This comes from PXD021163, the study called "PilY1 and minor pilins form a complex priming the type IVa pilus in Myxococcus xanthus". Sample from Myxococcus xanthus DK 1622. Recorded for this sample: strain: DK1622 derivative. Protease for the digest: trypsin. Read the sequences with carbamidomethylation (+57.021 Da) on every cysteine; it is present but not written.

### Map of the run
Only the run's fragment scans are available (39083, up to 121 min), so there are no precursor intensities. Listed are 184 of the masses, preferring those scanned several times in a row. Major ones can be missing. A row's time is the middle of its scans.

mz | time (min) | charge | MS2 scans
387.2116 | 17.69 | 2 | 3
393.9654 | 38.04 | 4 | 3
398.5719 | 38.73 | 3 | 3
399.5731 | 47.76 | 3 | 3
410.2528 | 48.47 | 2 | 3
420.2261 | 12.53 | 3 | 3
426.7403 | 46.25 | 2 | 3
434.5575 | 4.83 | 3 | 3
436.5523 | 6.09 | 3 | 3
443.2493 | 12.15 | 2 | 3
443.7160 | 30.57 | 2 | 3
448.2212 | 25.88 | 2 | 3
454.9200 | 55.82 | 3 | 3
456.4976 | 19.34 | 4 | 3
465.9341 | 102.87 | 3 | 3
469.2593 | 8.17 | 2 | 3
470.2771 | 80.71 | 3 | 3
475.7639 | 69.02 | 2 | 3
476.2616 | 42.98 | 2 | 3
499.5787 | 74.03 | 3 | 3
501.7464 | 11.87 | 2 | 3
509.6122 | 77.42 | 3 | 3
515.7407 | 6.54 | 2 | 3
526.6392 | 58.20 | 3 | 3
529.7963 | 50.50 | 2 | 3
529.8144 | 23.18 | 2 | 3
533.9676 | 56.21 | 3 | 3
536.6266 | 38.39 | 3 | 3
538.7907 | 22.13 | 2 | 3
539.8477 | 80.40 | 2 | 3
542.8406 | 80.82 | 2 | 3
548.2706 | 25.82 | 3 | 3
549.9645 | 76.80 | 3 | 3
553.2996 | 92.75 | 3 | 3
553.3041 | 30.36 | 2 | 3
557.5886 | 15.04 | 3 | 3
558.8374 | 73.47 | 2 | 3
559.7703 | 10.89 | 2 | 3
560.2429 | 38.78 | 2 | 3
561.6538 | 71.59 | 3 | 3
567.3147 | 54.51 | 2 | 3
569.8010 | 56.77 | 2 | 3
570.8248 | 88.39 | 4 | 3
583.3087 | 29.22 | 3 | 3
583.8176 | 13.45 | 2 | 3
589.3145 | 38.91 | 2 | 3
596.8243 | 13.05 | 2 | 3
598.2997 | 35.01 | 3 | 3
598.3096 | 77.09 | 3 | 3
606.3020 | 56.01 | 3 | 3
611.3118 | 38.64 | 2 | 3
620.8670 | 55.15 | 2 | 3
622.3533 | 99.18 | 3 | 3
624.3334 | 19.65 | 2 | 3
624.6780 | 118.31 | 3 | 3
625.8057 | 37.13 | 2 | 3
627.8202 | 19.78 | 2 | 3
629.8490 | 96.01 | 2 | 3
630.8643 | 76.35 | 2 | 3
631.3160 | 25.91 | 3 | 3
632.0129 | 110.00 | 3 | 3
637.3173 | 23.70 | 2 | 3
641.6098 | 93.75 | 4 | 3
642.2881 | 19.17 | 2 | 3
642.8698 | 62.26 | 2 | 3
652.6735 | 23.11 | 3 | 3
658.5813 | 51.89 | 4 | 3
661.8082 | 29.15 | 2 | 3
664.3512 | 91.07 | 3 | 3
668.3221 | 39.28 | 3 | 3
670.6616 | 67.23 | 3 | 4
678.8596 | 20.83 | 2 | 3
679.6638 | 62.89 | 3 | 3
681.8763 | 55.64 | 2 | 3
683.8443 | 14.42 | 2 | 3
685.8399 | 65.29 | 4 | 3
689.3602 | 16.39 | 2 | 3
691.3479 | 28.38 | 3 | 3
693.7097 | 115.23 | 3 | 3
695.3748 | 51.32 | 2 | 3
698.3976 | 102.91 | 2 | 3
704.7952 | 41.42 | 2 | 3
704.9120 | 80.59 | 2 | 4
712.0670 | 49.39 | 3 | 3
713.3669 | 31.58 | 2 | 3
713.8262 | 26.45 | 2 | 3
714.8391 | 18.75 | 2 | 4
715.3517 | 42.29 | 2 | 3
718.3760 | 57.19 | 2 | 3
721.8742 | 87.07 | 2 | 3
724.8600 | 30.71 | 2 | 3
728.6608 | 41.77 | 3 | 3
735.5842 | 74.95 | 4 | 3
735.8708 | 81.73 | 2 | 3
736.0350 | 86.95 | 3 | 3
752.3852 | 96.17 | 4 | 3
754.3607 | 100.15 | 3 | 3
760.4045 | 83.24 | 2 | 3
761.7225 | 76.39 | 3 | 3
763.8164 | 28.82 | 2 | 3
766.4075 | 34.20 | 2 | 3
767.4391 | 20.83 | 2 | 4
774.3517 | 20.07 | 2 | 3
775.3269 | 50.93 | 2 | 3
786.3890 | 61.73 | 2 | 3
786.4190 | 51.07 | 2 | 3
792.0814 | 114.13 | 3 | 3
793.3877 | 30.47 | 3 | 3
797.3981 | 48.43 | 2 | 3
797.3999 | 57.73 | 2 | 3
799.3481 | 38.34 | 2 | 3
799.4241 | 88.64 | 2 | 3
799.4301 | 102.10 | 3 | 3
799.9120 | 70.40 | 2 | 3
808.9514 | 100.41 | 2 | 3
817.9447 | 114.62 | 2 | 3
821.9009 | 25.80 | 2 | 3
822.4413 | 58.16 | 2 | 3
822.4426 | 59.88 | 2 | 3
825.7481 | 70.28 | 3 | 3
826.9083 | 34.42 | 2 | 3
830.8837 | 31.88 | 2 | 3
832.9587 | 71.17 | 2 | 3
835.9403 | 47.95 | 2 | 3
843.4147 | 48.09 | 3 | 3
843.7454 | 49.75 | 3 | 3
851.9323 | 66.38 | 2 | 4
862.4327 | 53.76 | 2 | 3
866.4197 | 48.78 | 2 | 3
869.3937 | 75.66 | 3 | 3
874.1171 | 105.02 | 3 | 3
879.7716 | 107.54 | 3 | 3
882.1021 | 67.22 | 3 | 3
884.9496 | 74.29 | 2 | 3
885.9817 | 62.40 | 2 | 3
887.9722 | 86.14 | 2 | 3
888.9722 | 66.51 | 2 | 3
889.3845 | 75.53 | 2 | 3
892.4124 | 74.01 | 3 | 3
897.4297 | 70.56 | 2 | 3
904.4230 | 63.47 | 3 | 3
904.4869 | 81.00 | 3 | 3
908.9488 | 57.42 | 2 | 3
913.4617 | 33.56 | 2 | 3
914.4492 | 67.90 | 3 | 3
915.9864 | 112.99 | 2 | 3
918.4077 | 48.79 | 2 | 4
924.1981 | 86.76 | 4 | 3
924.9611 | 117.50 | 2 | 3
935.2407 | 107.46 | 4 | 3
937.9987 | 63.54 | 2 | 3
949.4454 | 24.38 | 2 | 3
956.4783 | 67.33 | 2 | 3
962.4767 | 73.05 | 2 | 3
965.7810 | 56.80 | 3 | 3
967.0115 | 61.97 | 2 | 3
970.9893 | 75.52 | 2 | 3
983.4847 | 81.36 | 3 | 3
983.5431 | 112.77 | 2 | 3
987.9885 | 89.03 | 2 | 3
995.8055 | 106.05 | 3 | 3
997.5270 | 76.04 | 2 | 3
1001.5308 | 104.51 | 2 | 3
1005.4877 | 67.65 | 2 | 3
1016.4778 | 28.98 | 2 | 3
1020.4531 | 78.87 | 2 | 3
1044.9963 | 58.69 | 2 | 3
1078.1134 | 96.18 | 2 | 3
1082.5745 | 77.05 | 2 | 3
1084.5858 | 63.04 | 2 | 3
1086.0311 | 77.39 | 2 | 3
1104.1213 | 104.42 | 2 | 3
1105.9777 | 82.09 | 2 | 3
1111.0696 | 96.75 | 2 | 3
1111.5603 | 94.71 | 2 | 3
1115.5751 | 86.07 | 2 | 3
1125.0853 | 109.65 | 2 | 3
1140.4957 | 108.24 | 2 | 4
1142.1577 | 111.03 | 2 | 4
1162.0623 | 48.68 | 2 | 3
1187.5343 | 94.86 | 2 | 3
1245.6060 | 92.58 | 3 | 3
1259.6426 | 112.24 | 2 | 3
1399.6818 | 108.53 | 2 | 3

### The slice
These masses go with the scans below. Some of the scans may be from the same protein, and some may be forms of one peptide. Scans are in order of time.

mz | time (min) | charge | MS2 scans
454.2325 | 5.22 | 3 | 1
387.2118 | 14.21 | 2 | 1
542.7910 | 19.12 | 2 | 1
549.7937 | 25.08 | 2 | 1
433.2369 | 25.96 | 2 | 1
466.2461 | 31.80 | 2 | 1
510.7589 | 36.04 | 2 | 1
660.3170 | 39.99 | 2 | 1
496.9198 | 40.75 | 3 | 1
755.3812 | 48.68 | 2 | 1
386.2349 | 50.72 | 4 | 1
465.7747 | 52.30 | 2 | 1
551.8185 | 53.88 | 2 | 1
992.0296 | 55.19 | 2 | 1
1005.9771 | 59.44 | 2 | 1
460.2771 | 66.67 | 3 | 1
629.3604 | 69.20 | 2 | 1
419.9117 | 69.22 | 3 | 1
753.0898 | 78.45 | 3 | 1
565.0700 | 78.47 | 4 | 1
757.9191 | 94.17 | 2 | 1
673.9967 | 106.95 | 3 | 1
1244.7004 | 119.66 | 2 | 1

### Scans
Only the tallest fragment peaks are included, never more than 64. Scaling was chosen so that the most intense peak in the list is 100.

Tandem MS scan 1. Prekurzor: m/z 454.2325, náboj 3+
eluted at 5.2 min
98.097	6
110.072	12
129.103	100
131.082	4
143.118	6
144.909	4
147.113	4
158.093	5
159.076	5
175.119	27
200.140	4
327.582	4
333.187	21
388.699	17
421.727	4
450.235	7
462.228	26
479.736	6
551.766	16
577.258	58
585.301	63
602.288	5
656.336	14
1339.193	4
Best match: ALREDAKDEGTR
Confidence in the match: firm
Could also be: -
Protein: Adventurous gliding motility protein AgmK (agmK, Q1D2V1)
Ion assignments:
ion	m/z
y1	175.119
y3	333.187
y4	462.228
y5	577.258
y7 2+	388.699
b5	585.301
b6	656.336
b8 2+	450.235
y1-NH3	158.093
internal GT-CO	131.082
internal GT	159.076
internal AK	200.140

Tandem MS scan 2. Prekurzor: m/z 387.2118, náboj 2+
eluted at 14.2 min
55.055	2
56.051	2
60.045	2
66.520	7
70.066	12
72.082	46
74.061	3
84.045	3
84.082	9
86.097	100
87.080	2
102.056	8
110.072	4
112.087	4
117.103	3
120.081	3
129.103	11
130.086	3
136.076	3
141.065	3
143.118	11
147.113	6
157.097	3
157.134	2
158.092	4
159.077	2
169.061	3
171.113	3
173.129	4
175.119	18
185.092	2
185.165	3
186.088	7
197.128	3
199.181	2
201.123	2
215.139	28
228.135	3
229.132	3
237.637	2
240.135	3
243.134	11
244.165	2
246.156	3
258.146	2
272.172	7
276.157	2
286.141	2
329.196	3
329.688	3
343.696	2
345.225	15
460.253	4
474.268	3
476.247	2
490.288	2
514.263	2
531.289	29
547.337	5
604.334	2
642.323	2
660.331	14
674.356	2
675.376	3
Best match: LEADVAR
Confidence in the match: firm
Could also be: -
Protein: Adventurous gliding motility protein AgmK (agmK, Q1D2V1)
Ion assignments:
ion	m/z
y1	175.119
y2	246.156
y3	345.225
y4	460.253
y5	531.289
y6	660.331
b2	243.134
y1-NH3	158.092
y2-NH3	229.132
y5-NH3	514.263
y6-H2O	642.323
a2	215.139
internal VA-CO	143.118
internal VA	171.113
internal ADV	286.141
Imm-V	72.082
Imm-E-H2O	84.045
Imm-L/I	86.097
Imm-E	102.056
Imm-R-NH3	112.087

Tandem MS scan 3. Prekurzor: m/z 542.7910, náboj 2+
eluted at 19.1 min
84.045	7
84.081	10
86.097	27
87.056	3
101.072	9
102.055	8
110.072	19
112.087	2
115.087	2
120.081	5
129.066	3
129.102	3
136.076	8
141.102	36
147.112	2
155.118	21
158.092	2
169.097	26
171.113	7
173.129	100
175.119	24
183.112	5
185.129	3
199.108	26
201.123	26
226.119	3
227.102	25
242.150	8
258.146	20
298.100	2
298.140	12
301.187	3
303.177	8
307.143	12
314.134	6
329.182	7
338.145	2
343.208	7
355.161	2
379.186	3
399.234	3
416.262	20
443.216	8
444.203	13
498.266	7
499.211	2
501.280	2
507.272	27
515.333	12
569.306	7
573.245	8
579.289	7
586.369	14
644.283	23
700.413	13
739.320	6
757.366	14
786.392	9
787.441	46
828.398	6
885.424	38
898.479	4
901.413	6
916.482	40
Best match: APESNAVLQR
Confidence in the match: firm
Could also be: -
Protein: Adventurous gliding motility protein AgmK (agmK, Q1D2V1)
Ion assignments:
ion	m/z
y1	175.119
y2	303.177
y3	416.262
y4	515.333
y5	586.369
y6	700.413
y7	787.441
y8	916.482
y9 2+	507.272
b2	169.097
b3	298.140
b5	499.211
y1-NH3	158.092
y3-NH3	399.234
y8-H2O	898.479
y9-H2O 2+	498.266
a2	141.102
internal PES	314.134
Imm-E-H2O	84.045
Imm-L/I	86.097
Imm-N	87.056
Imm-Q	101.072
Imm-E	102.055
Imm-R-NH3	112.087
Likely also present: SLGALAEHCK (2+, m/z 543.28): y1 147.112, b2 201.123, b3 258.146, y2 307.143, b4 329.182, y3 444.203, y4 573.245, y5 644.283, y6 757.366, y7 828.398, y8 885.424

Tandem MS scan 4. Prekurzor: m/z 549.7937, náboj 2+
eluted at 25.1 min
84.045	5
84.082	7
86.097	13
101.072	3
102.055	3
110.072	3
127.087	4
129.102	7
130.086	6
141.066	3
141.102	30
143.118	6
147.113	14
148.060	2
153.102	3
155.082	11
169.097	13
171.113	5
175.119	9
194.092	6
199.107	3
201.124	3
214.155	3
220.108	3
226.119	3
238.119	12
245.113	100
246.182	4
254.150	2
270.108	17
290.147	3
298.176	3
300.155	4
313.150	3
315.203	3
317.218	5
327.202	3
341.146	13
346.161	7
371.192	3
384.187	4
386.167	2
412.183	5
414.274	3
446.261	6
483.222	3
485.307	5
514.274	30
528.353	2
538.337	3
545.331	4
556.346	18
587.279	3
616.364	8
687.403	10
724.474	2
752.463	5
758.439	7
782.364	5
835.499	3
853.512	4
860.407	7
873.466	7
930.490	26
Best match: APGDAAAVEAVK
Confidence in the match: firm
Could also be: -
Protein: Adventurous gliding motility protein AgmK (agmK, Q1D2V1)
Ion assignments:
ion	m/z
y1	147.113
y2	246.182
y3	317.218
y4	446.261
y5	545.331
y6	616.364
y7	687.403
y8	758.439
y9	873.466
y10	930.490
y11 2+	514.274
b2	169.097
b3	226.119
b4	341.146
b5	412.183
b6	483.222
b9	782.364
y1-H2O	129.102
y1-NH3	130.086
a2	141.102
a4	313.150
a5	384.187
internal PGD	270.108
internal AVE	300.155
internal AAVE	371.192
Imm-E-H2O	84.045
Imm-K-NH3	84.082
Imm-E	102.055

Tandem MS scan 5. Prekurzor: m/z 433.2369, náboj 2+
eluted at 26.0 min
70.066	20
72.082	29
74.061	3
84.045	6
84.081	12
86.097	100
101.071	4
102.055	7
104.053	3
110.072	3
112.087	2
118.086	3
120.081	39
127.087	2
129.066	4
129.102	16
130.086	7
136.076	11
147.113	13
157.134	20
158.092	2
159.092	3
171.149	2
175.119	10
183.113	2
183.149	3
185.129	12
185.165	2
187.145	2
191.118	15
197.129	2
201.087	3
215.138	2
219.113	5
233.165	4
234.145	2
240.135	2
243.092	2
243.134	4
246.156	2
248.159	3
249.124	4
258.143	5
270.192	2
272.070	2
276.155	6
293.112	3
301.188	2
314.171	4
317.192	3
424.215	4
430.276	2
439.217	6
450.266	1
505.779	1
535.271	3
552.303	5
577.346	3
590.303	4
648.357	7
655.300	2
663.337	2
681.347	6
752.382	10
Best match: LAELYEK
Confidence in the match: firm
Could also be: -
Protein: Adventurous gliding motility protein AgmK (agmK, Q1D2V1)
Ion assignments:
ion	m/z
y1	147.113
y2	276.155
y3	439.217
y4	552.303
y5	681.347
y6	752.382
b2	185.129
b3	314.171
y1-H2O	129.102
y1-NH3	130.086
y2-H2O	258.143
y4-NH3	535.271
y5-H2O	663.337
a2	157.134
internal AE	201.087
internal EL-CO	215.138
internal EL	243.134
internal YE	293.112
Imm-E-H2O	84.045
Imm-K-NH3	84.081
Imm-L/I	86.097
Imm-E	102.055
Imm-Y	136.076

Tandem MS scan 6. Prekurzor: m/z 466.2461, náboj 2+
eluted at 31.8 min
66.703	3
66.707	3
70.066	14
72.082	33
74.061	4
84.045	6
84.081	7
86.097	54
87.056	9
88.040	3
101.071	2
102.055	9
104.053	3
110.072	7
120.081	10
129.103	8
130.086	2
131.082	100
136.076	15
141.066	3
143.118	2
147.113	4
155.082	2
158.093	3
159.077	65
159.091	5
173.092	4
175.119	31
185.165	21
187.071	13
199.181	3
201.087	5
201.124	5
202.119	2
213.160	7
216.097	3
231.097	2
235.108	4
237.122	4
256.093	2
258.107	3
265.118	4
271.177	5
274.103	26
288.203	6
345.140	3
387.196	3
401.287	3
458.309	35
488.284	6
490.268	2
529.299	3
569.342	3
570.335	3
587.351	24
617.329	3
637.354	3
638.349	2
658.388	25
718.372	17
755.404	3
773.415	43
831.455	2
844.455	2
Best match: SADAEGLLR
Confidence in the match: firm
Could also be: -
Protein: Adventurous gliding motility protein AgmK (agmK, Q1D2V1)
Ion assignments:
ion	m/z
y1	175.119
y2	288.203
y3	401.287
y4	458.309
y5	587.351
y6	658.388
y7	773.415
y8	844.455
b2	159.077
b3	274.103
b4	345.140
y1-NH3	158.093
y2-NH3	271.177
y5-H2O	569.342
y7-H2O	755.404
b2-H2O	141.066
b3-H2O	256.093
a2	131.082
internal AE-CO	173.092
internal AD	187.071
internal AE	201.087
internal ADA	258.107
Imm-E-H2O	84.045
Imm-L/I	86.097
Imm-D	88.040
Imm-E	102.055

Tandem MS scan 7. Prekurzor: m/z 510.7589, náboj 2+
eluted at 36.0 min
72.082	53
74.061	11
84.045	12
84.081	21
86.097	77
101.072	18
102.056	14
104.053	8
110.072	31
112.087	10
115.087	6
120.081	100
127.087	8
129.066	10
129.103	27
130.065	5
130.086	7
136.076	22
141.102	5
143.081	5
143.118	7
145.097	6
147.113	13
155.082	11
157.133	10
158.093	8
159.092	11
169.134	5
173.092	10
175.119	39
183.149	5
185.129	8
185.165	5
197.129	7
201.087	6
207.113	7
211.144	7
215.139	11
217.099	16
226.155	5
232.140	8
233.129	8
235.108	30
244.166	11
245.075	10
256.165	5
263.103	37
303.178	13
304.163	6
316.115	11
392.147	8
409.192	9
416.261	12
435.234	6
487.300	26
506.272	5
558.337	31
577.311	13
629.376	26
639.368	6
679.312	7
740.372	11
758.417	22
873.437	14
Best match: FDEAAALAGR
Confidence in the match: firm
Could also be: -
Protein: Adventurous gliding motility protein AgmK (agmK, Q1D2V1)
Ion assignments:
ion	m/z
y1	175.119
y2	232.140
y3	303.178
y4	416.261
y5	487.300
y6	558.337
y7	629.376
y8	758.417
y9	873.437
b2	263.103
b3	392.147
y1-NH3	158.093
a2	235.108
internal AG-CO	101.072
internal AA-CO	115.087
internal AG	129.066
internal AA	143.081
internal AL-CO	157.133
internal EA-CO	173.092
internal AL	185.129
internal EA	201.087
internal DE	245.075
internal AAL	256.165
internal DEA	316.115
Imm-E-H2O	84.045
Imm-L/I	86.097
Imm-E	102.056
Imm-R-NH3	112.087
Imm-F	120.081

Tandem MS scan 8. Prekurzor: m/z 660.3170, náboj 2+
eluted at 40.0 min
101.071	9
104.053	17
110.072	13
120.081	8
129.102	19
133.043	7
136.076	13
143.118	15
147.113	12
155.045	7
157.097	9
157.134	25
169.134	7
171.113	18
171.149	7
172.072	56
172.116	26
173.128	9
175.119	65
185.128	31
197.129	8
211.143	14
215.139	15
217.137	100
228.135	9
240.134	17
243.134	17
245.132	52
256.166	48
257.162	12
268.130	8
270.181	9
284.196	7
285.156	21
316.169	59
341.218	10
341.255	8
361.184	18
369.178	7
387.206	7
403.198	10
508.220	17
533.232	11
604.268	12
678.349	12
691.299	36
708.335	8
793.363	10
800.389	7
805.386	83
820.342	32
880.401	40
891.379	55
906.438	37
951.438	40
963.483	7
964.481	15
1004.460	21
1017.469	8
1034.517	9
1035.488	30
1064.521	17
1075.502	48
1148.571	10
Best match: MIALAESAGDADR
Confidence in the match: firm
Could also be: -
Protein: Adventurous gliding motility protein AgmK (agmK, Q1D2V1)
Ion assignments:
ion	m/z
y1	175.119
y3	361.184
y5	533.232
y6	604.268
y7	691.299
y8	820.342
y9	891.379
y10	1004.460
y11	1075.502
b2	245.132
b3	316.169
a2	217.137
internal ALA	256.166
Imm-M	104.053

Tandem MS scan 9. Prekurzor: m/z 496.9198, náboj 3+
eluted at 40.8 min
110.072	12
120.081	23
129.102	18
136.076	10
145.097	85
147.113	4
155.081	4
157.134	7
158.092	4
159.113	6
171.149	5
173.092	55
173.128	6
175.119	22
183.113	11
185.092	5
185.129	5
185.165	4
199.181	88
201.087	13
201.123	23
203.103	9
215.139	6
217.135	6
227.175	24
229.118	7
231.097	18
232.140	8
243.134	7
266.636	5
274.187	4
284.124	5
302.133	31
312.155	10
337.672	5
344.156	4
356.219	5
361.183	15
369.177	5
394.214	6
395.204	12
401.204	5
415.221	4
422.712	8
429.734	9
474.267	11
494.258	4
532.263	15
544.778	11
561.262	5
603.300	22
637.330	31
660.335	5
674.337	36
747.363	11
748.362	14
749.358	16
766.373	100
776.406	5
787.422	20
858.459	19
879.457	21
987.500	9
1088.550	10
Best match: TAEVTEALAAHYGR
Confidence in the match: firm
Could also be: -
Protein: Adventurous gliding motility protein AgmK (agmK, Q1D2V1)
Ion assignments:
ion	m/z
y1	175.119
y2	232.140
y3	395.204
y4	532.263
y4 2+	266.636
y5	603.300
y6	674.337
y6 2+	337.672
y7	787.422
y7 2+	394.214
y8	858.459
y8 2+	429.734
y9	987.500
y9 2+	494.258
y10	1088.550
y10 2+	544.778
b2	173.092
b3	302.133
b4	401.204
y1-NH3	158.092
b2-H2O	155.081
b3-H2O	284.124
a2	145.097
internal AL-CO	157.134
internal VT-CO	173.128
internal VT-H2O	183.113
internal AL	185.129
internal AE	201.087
internal VT	201.123
internal TE-CO	203.103
internal EV	229.118
internal TE	231.097
internal TEAL	415.221
Imm-H	110.072
Imm-Y	136.076

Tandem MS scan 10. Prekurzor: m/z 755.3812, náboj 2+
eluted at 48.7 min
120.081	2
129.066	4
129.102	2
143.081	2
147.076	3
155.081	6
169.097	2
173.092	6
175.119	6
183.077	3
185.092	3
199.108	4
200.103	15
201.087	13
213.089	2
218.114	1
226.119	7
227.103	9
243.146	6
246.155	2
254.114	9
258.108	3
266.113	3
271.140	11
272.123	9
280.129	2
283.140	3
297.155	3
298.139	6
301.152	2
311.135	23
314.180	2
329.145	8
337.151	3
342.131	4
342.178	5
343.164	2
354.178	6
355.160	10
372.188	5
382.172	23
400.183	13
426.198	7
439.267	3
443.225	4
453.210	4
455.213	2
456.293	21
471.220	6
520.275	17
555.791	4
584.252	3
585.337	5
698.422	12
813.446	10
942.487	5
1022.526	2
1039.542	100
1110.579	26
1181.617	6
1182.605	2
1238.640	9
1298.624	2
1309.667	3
Best match: EAAGAAPEDLEPLAR
Confidence in the match: firm
Could also be: -
Protein: Adventurous gliding motility protein AgmK (agmK, Q1D2V1)
Ion assignments:
ion	m/z
y1	175.119
y2	246.155
y4	456.293
y5	585.337
y6	698.422
y7	813.446
y8	942.487
y9	1039.542
y9 2+	520.275
y10	1110.579
y10 2+	555.791
y11	1181.617
y12	1238.640
y13	1309.667
b2	201.087
b3	272.123
b4	329.145
b5	400.183
b6	471.220
y4-NH3	439.267
b2-H2O	183.077
b3-H2O	254.114
b4-H2O	311.135
b5-H2O	382.172
b6-H2O	453.210
a2	173.092
a4	301.152
a5	372.188
a6	443.225
internal AG	129.066
internal AA	143.081
internal AP	169.097
internal PE-CO	199.108
internal AAG	200.103
internal PE	227.103
internal AAGA	271.140
internal APE-H2O	280.129
internal GAAP	297.155
internal APE	298.139
internal PED	342.131
internal PEDL	455.213
internal PEDLE	584.252

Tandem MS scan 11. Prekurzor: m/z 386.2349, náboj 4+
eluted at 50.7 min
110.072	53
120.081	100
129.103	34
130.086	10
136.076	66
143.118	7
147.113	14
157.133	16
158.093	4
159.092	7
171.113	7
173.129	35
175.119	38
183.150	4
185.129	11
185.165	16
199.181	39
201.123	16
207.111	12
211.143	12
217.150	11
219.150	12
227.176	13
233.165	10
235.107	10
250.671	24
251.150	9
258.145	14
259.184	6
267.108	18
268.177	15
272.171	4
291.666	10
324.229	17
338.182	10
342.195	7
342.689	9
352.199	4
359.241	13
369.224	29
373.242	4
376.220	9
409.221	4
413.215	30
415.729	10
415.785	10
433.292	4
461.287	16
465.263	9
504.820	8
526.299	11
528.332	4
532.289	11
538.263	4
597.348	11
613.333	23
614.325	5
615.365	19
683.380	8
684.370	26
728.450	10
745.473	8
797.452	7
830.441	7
Best match: KRLFSLLASIHEK
Confidence in the match: firm
Could also be: -
Protein: Adventurous gliding motility protein AgmK (agmK, Q1D2V1)
Ion assignments:
ion	m/z
y1	147.113
y3	413.215
y3 2+	207.111
y4	526.299
y5	613.333
y6	684.370
y6 2+	342.689
y7	797.452
b6	745.473
b6 2+	373.242
y1-H2O	129.103
y1-NH3	130.086
y2-H2O	258.145
b2-NH3	268.177
b4-NH3	528.332
b5-NH3	615.365
b6-NH3	728.450
internal SIH	338.182
internal ASIH	409.221
Imm-H	110.072
Imm-F	120.081

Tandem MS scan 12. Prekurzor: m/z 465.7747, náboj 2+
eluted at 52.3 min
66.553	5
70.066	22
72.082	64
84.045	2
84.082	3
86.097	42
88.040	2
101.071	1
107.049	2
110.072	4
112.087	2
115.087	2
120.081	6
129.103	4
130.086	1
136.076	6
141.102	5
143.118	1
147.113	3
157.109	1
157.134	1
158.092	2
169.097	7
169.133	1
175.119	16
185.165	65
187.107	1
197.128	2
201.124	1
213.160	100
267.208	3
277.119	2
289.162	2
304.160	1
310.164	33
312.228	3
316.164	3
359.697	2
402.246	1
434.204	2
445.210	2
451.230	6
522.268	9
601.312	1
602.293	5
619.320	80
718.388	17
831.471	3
Best match: VLVPAFER
Confidence in the match: firm
Could also be: -
Protein: Adventurous gliding motility protein AgmK (agmK, Q1D2V1)
Ion assignments:
ion	m/z
y1	175.119
y2	304.160
y3	451.230
y4	522.268
y5	619.320
y5 2+	310.164
y6	718.388
y6 2+	359.697
y7	831.471
b2	213.160
b3	312.228
y1-H2O	157.109
y1-NH3	158.092
y3-NH3	434.204
y5-H2O	601.312
y5-NH3	602.293
a2	185.165
internal PA-CO	141.102
internal PA	169.097
internal VP-CO	169.133
internal VP	197.128
internal FE	277.119
internal PAF	316.164
internal PAFE	445.210
Imm-P	70.066
Imm-V	72.082
Imm-E-H2O	84.045
Imm-L/I	86.097
Imm-R-NH3	112.087
Imm-F	120.081

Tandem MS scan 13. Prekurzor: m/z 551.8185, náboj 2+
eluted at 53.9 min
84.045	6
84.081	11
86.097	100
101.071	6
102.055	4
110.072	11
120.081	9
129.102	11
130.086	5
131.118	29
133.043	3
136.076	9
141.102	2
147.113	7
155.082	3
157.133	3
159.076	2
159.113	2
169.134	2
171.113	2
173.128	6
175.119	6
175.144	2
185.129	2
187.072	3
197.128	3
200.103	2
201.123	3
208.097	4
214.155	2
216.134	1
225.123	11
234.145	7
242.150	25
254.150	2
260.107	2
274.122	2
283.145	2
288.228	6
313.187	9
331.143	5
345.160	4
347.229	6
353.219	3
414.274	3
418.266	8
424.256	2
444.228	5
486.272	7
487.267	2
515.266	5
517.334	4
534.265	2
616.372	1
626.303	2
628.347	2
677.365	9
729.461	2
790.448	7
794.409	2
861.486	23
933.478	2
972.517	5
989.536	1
Best match: LQALCVALSK
Confidence in the match: firm
Could also be: -
Protein: Adventurous gliding motility protein AgmK (agmK, Q1D2V1)
Ion assignments:
ion	m/z
y1	147.113
y2	234.145
y3	347.229
y4	418.266
y5	517.334
y6	677.365
y7	790.448
y8	861.486
y9	989.536
b2	242.150
b3	313.187
y1-H2O	129.102
y1-NH3	130.086
y2-H2O	216.134
y9-NH3	972.517
y9-H2O 2+	486.272
b2-NH3	225.123
a2	214.155
internal AL-CO	157.133
internal VA	171.113
internal LS-CO	173.128
internal AL	185.129
internal QA	200.103
internal LS	201.123
internal CV	260.107
internal LC	274.122
internal CVA	331.143
internal ALC	345.160
internal ALCV	444.228
Imm-Q-NH3	84.045
Imm-K-NH3	84.081
Imm-L/I	86.097
Imm-Q	101.071
Imm-C(cam)	133.043

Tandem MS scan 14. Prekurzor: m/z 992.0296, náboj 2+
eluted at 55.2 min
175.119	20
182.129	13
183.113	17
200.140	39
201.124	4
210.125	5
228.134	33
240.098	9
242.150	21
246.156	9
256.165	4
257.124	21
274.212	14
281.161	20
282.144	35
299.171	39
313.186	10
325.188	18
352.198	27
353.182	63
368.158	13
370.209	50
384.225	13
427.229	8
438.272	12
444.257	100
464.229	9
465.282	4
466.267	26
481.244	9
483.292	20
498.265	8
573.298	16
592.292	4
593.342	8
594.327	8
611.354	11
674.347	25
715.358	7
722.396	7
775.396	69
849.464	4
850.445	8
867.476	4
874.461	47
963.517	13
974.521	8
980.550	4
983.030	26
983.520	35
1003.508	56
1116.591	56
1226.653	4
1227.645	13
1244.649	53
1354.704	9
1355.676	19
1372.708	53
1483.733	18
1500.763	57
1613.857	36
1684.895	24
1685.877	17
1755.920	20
Best match: QVAALQQQLEVTTEPTAR
Confidence in the match: firm
Could also be: -
Protein: Adventurous gliding motility protein AgmK (agmK, Q1D2V1)
Ion assignments:
ion	m/z
y1	175.119
y2	246.156
y4	444.257
y5	573.298
y6	674.347
y7	775.396
y8	874.461
y9	1003.508
y10	1116.591
y11	1244.649
y12	1372.708
y13	1500.763
y14	1613.857
y15	1684.895
y16	1755.920
b2	228.134
b3	299.171
b4	370.209
b5	483.292
b6	611.354
b8	867.476
b9	980.550
y4-NH3	427.229
y12-H2O	1354.704
y12-NH3	1355.676
y13-NH3	1483.733
b2-H2O	210.125
b3-H2O	281.161
b3-NH3	282.144
b4-H2O	352.198
b4-NH3	353.182
b5-H2O	465.282
b5-NH3	466.267
b6-H2O	593.342
b6-NH3	594.327
b8-H2O	849.464
b8-NH3	850.445
b9-NH3	963.517
a2	200.140
precursor-H2O 2+	983.030
precursor-NH3 2+	983.520
internal VT-H2O	183.113
internal VT	201.124
internal LQ	242.150
internal AAL	256.165
internal QQ	257.124
internal ALQ	313.186
internal AALQ	384.225
internal LQQQ	498.265

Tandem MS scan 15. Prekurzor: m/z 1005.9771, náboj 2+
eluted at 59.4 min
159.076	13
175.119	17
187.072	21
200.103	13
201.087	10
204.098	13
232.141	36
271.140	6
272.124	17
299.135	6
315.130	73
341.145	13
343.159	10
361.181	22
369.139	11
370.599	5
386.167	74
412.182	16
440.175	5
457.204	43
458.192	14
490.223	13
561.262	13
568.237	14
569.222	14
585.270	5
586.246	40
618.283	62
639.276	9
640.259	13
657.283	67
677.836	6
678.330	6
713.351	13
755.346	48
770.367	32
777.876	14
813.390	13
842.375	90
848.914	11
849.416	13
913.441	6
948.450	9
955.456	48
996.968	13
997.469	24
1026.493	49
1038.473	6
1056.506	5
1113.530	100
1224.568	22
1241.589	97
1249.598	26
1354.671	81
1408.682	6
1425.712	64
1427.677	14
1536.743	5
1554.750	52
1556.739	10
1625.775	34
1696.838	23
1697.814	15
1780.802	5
Best match: DAQAAEALQSALSHGAEEGR
Confidence in the match: firm
Could also be: -
Protein: Adventurous gliding motility protein AgmK (agmK, Q1D2V1)
Ion assignments:
ion	m/z
y1	175.119
y2	232.141
y3	361.181
y4	490.223
y5	561.262
y6	618.283
y7	755.346
y8	842.375
y9	955.456
y10	1026.493
y11	1113.530
y12	1241.589
y13	1354.671
y13 2+	677.836
y14	1425.712
y14 2+	713.351
y15	1554.750
y15 2+	777.876
y16	1625.775
y16 2+	813.390
y17	1696.838
y17 2+	848.914
y19 2+	948.450
b2	187.072
b3	315.130
b4	386.167
b5	457.204
b6	586.246
b7	657.283
b8	770.367
b11	1056.506
y12-NH3	1224.568
y14-NH3	1408.682
y15-H2O	1536.743
b4-NH3	369.139
b5-NH3	440.175
b6-H2O	568.237
b6-NH3	569.222
b7-H2O	639.276
b7-NH3	640.259
b11-H2O	1038.473
a2	159.076
precursor-H2O 2+	996.968
precursor-NH3 2+	997.469
internal AQ	200.103
internal AE	201.087
internal AQA	271.140
internal AAE	272.124
internal AAEA	343.159
y17 2+ isotope	849.416

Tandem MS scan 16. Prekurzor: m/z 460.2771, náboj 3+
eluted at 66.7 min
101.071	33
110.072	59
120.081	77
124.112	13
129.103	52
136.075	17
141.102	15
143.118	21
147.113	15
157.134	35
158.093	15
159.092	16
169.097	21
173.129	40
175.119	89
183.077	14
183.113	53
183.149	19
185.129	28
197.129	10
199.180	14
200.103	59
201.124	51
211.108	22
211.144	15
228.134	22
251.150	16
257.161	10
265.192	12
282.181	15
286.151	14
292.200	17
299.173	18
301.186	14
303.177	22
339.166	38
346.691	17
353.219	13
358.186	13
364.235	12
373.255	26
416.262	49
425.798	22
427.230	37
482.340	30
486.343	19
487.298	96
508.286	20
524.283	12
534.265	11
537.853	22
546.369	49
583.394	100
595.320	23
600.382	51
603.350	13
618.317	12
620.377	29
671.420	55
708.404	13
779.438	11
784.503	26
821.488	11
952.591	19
Best match: AQVQPALALALQR
Confidence in the match: firm
Could also be: -
Protein: Adventurous gliding motility protein AgmK (agmK, Q1D2V1)
Ion assignments:
ion	m/z
y1	175.119
y2	303.177
y3	416.262
y4	487.298
y5	600.382
y6	671.420
y7	784.503
y9	952.591
b2	200.103
b3	299.173
b4	427.230
b5	524.283
b6	595.320
b7	708.404
b8	779.438
y1-NH3	158.093
y2-NH3	286.151
b2-NH3	183.077
internal PAL	282.181
internal PALA	353.219
Imm-Q	101.071

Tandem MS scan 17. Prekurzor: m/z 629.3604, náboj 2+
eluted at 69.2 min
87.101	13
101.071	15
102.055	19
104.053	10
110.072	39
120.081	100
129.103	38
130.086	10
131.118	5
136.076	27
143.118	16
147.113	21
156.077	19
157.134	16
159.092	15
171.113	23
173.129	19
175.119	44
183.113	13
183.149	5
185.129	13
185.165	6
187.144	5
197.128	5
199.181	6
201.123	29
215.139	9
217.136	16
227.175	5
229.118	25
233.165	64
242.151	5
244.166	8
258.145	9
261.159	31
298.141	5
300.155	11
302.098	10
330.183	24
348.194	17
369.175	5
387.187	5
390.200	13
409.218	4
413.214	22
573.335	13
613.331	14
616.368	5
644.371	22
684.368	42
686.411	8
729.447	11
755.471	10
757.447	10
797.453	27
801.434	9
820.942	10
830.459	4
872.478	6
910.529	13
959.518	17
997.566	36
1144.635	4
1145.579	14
Against scan 11, this peptide measures about 284.20 Da lighter. Shared peaks include scan 11's y1, y3, y5, y6 and y7.
Best match: LFSLLASIHEK
Confidence in the match: good
Could also be: -
Protein: Adventurous gliding motility protein AgmK (agmK, Q1D2V1)
Ion assignments:
ion	m/z
y1	147.113
y3	413.214
y5	613.331
y6	684.368
y7	797.453
y8	910.529
y9	997.566
y10	1144.635
b2	261.159
b3	348.194
y1-H2O	129.103
y1-NH3	130.086
y2-H2O	258.145
b3-H2O	330.183
a2	233.165
internal LA-CO	157.134
internal SL-CO	173.129
internal SL-H2O	183.113
internal LA	185.129
internal LL-CO	199.181
internal SL	201.123
internal LL	227.175
internal ASIH	409.218
Imm-E	102.055
Imm-H	110.072
Imm-F	120.081

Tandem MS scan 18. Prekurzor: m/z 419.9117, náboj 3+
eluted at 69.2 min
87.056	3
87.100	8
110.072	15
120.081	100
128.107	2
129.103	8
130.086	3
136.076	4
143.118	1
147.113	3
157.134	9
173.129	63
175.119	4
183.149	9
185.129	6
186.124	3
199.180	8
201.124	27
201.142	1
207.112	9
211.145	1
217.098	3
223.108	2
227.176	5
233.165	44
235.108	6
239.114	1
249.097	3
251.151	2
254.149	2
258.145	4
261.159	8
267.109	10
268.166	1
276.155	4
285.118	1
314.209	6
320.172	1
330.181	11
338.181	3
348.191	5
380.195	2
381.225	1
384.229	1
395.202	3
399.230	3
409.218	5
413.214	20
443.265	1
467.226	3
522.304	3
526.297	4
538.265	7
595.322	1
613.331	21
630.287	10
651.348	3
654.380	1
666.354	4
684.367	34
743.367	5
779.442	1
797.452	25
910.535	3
The same neutral mass as scan 17, in a different charge state and at about the same time. Recurring here: that scan's b2, b3, y1, y3, y5, y6, y7 and y8.
Best match: LFSLLASIHEK
Confidence in the match: firm
Could also be: -
Protein: Adventurous gliding motility protein AgmK (agmK, Q1D2V1)
Ion assignments:
ion	m/z
y1	147.113
y2	276.155
y3	413.214
y3 2+	207.112
y4	526.297
y5	613.331
y6	684.367
y7	797.452
y7 2+	399.230
y8	910.535
b2	261.159
b3	348.191
y1-H2O	129.103
y1-NH3	130.086
y2-H2O	258.145
y3-H2O	395.202
y5-H2O	595.322
y6-H2O	666.354
y7-H2O	779.442
b3-H2O	330.181
b4-H2O	443.265
a2	233.165
internal LA-CO	157.134
internal SL-CO	173.129
internal LA	185.129
internal LL-CO	199.180
internal SL	201.124
internal FS-H2O	217.098
internal LL	227.176
internal FS	235.108
internal HE-CO	239.114
internal HE-H2O	249.097
internal IH	251.151
internal HE	267.109
internal SLL	314.209
internal SIH-H2O	320.172
internal SIH	338.181
internal IHE	380.195
internal ASIH	409.218
internal SIHE	467.226
Imm-H	110.072
Imm-F	120.081

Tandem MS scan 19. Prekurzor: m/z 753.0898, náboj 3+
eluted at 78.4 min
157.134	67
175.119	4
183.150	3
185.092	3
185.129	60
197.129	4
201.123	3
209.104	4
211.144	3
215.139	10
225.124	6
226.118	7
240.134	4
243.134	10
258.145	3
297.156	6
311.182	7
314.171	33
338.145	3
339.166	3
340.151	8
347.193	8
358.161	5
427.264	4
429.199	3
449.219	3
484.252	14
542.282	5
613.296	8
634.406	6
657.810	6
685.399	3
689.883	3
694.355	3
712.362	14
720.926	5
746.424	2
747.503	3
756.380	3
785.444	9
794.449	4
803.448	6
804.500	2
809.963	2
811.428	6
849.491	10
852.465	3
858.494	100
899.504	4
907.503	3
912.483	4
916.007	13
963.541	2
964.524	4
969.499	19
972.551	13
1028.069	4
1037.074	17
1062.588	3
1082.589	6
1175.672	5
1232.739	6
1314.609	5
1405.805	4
Best match: ALELDPGRPLLLGTVVEHAEK
Confidence in the match: firm
Could also be: -
Protein: Adventurous gliding motility protein AgmK (agmK, Q1D2V1)
Ion assignments:
ion	m/z
y3	347.193
y4	484.252
y5	613.296
y6	712.362
y7	811.428
y8	912.483
y9	969.499
y10	1082.589
y13	1405.805
y15 2+	809.963
y16 2+	858.494
y17 2+	916.007
y18 2+	972.551
y19 2+	1037.074
b2	185.129
b3	314.171
b5	542.282
b8	852.465
b10	1062.588
b11	1175.672
y2-H2O	258.145
y6-H2O	694.355
y16-H2O 2+	849.491
y17-NH3 2+	907.503
y18-H2O 2+	963.541
y19-H2O 2+	1028.069
a2	157.134
internal PL-CO	183.150
internal TV	201.123
internal HA	209.104
internal PL	211.144
internal LE-CO	215.139
internal LE-H2O	225.124
internal LE	243.134
internal PGR	311.182
internal EHA	338.145
internal ELD-H2O	340.151
internal ELD	358.161
internal PGRPLL	634.406

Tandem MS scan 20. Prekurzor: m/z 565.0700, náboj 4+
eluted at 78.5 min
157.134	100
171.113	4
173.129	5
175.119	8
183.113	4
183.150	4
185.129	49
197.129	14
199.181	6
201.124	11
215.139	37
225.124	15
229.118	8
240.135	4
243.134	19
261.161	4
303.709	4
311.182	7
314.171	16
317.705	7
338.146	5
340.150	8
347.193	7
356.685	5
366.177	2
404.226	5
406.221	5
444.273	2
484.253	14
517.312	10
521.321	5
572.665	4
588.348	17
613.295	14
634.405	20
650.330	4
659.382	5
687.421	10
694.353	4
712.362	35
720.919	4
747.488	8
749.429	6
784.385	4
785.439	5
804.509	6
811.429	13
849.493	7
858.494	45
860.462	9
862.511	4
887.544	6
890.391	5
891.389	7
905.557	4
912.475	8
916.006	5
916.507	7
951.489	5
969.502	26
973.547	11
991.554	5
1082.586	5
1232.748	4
The same neutral mass as scan 19, at another charge and at about the same time. The peaks in common include that scan's y5, y6, y7, y8, y9, y10, y16 2+ and y17 2+.
Best match: ALELDPGRPLLLGTVVEHAEK
Confidence in the match: firm
Could also be: -
Protein: Adventurous gliding motility protein AgmK (agmK, Q1D2V1)
Ion assignments:
ion	m/z
y3	347.193
y4	484.253
y5	613.295
y6	712.362
y6 2+	356.685
y7	811.429
y7 2+	406.221
y8	912.475
y9	969.502
y10	1082.586
y16 2+	858.494
y16 3+	572.665
y17 2+	916.006
b2	185.129
b3	314.171
b11 2+	588.348
b19 2+	991.554
y6-H2O	694.353
y9-H2O	951.489
y16-H2O 2+	849.493
a2	157.134
internal LG	171.113
internal TV-CO	173.129
internal TV-H2O	183.113
internal TV	201.124
internal LE-CO	215.139
internal LE-H2O	225.124
internal LD	229.118
internal LE	243.134
internal PGR	311.182
internal EHA	338.146
internal VEH	366.177
internal PGRPL	521.321
internal PGRPLL	634.405
y17 2+ isotope	916.507

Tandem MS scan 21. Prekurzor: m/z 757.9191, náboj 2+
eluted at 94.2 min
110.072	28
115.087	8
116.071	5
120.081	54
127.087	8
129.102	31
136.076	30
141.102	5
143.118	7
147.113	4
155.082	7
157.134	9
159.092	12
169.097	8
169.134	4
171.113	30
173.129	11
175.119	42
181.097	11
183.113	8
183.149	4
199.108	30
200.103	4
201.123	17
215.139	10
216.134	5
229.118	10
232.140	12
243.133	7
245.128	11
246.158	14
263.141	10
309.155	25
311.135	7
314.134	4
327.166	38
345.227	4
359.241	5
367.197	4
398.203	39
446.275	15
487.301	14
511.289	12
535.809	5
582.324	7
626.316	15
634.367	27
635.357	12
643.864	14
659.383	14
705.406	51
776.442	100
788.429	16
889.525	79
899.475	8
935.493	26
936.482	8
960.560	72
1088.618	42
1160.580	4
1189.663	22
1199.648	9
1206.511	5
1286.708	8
Best match: LDPTQALAAFQLAR
Confidence in the match: firm
Could also be: -
Protein: Adventurous gliding motility protein AgmK (agmK, Q1D2V1)
Ion assignments:
ion	m/z
y1	175.119
y2	246.158
y3	359.241
y4	487.301
y5	634.367
y6	705.406
y7	776.442
y8	889.525
y9	960.560
y10	1088.618
y11	1189.663
y12	1286.708
y12 2+	643.864
b2	229.118
b6	626.316
y12-NH3 2+	635.357
a2	201.123
internal PT-CO	171.113
internal PT-H2O	181.097
internal PT	199.108
internal QA	200.103
internal PTQ-H2O	309.155
internal DPT	314.134
internal PTQ	327.166
internal PTQA	398.203
internal PTQAL	511.289
internal PTQALA	582.324
Imm-F	120.081

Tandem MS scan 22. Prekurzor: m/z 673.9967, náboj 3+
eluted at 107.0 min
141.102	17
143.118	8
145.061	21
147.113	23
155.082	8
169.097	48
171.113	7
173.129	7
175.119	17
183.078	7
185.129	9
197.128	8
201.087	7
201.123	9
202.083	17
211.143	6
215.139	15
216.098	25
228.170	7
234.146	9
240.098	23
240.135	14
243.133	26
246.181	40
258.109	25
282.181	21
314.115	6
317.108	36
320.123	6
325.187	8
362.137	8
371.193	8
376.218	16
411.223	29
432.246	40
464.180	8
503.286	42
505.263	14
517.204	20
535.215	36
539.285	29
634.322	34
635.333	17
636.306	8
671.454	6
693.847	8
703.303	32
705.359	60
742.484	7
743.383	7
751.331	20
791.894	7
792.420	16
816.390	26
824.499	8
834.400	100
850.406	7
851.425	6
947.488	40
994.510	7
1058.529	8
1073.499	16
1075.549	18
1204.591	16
Best match: SGGDFAPAIEQIEAMAGEVK
Confidence in the match: firm
Could also be: -
Protein: Adventurous gliding motility protein AgmK (agmK, Q1D2V1)
Ion assignments:
ion	m/z
y1	147.113
y2	246.181
y4	432.246
y5	503.286
y6	634.322
y7	705.359
y8	834.400
y9	947.488
y10	1075.549
y11	1204.591
y14 2+	743.383
b2	145.061
b3	202.083
b4	317.108
b5	464.180
b6	535.215
b8	703.303
b9	816.390
b11	1073.499
y2-H2O	228.170
y10-NH3	1058.529
b6-H2O	517.204
internal AP-CO	141.102
internal AP	169.097
internal EA-H2O	183.078
internal AI	185.129
internal EA	201.087
internal IE-CO	215.139
internal EQ-H2O	240.098
internal APA	240.135
internal IE	243.133
internal EQ	258.109
internal PAI	282.181
internal GDF	320.123
internal IEQ	371.193
internal PAIE	411.223
internal PAIEQ	539.285

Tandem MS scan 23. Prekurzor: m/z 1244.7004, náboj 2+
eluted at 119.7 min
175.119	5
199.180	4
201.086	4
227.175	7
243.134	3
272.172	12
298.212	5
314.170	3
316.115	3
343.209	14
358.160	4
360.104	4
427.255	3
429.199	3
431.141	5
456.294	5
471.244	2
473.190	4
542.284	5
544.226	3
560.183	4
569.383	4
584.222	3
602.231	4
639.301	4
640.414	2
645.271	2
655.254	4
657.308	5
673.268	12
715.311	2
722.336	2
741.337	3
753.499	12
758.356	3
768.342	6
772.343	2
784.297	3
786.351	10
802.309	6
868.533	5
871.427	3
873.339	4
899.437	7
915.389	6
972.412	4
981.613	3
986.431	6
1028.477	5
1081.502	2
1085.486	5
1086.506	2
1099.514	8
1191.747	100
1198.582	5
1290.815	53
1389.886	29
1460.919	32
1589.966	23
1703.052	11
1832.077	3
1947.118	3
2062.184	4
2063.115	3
Best match: LLAEDDELEAVVPLLDLALLAPR
Confidence in the match: firm
Could also be: -
Protein: Adventurous gliding motility protein AgmK (agmK, Q1D2V1)
Ion assignments:
ion	m/z
y1	175.119
y2	272.172
y3	343.209
y4	456.294
y5	569.383
y6	640.414
y7	753.499
y8	868.533
y9	981.613
y11	1191.747
y12	1290.815
y13	1389.886
y14	1460.919
y15	1589.966
y16	1703.052
y17	1832.077
y18	1947.118
b2	227.175
b3	298.212
b4	427.255
b5	542.284
b6	657.308
b7	786.351
b8	899.437
b9	1028.477
b10	1099.514
b11	1198.582
b6-H2O	639.301
b7-H2O	768.342
b10-H2O	1081.502
a2	199.180
a7	758.356
internal AE	201.086
internal EL	243.134
internal LAE	314.170
internal AED	316.115
internal DEL	358.160
internal EDD	360.104
internal LAED	429.199
internal AEDD	431.141
internal DDEL	473.190

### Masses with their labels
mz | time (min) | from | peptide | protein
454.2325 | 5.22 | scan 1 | ALREDAKDEGTR | agmK
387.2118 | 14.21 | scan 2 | LEADVAR | agmK
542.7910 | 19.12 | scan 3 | APESNAVLQR | agmK
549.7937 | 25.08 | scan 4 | APGDAAAVEAVK | agmK
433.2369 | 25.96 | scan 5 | LAELYEK | agmK
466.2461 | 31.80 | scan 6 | SADAEGLLR | agmK
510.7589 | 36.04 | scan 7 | FDEAAALAGR | agmK
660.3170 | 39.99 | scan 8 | MIALAESAGDADR | agmK
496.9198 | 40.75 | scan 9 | TAEVTEALAAHYGR | agmK
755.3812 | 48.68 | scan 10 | EAAGAAPEDLEPLAR | agmK
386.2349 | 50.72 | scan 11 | KRLFSLLASIHEK | agmK
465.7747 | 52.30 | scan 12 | VLVPAFER | agmK
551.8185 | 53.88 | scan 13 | LQALCVALSK | agmK
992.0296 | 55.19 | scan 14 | QVAALQQQLEVTTEPTAR | agmK
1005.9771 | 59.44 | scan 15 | DAQAAEALQSALSHGAEEGR | agmK
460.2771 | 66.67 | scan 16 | AQVQPALALALQR | agmK
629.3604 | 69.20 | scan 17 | LFSLLASIHEK | agmK
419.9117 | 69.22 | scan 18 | LFSLLASIHEK | agmK
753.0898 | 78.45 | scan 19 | ALELDPGRPLLLGTVVEHAEK | agmK
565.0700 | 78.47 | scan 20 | ALELDPGRPLLLGTVVEHAEK | agmK
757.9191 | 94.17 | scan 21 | LDPTQALAAFQLAR | agmK
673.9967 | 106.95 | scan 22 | SGGDFAPAIEQIEAMAGEVK | agmK
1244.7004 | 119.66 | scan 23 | LLAEDDELEAVVPLLDLALLAPR | agmK

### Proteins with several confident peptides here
- Scans 1, 2, 3, 4, 5, 6, 7, 8, 9, 10, 11, 12, 13, 14, 15, 16, 17, 18, 19, 20, 21, 22 and 23: 21 peptides of Adventurous gliding motility protein AgmK (agmK, Q1D2V1). These scans cover residues 44-63, 171-207, 239-272, 315-326, 342-348, 350-364, 380-399, 462-475, 482-512, 527-538, 602-611, 622-630, 658-677, 682-688, 702-714 and 773-780 of its 3822 residues.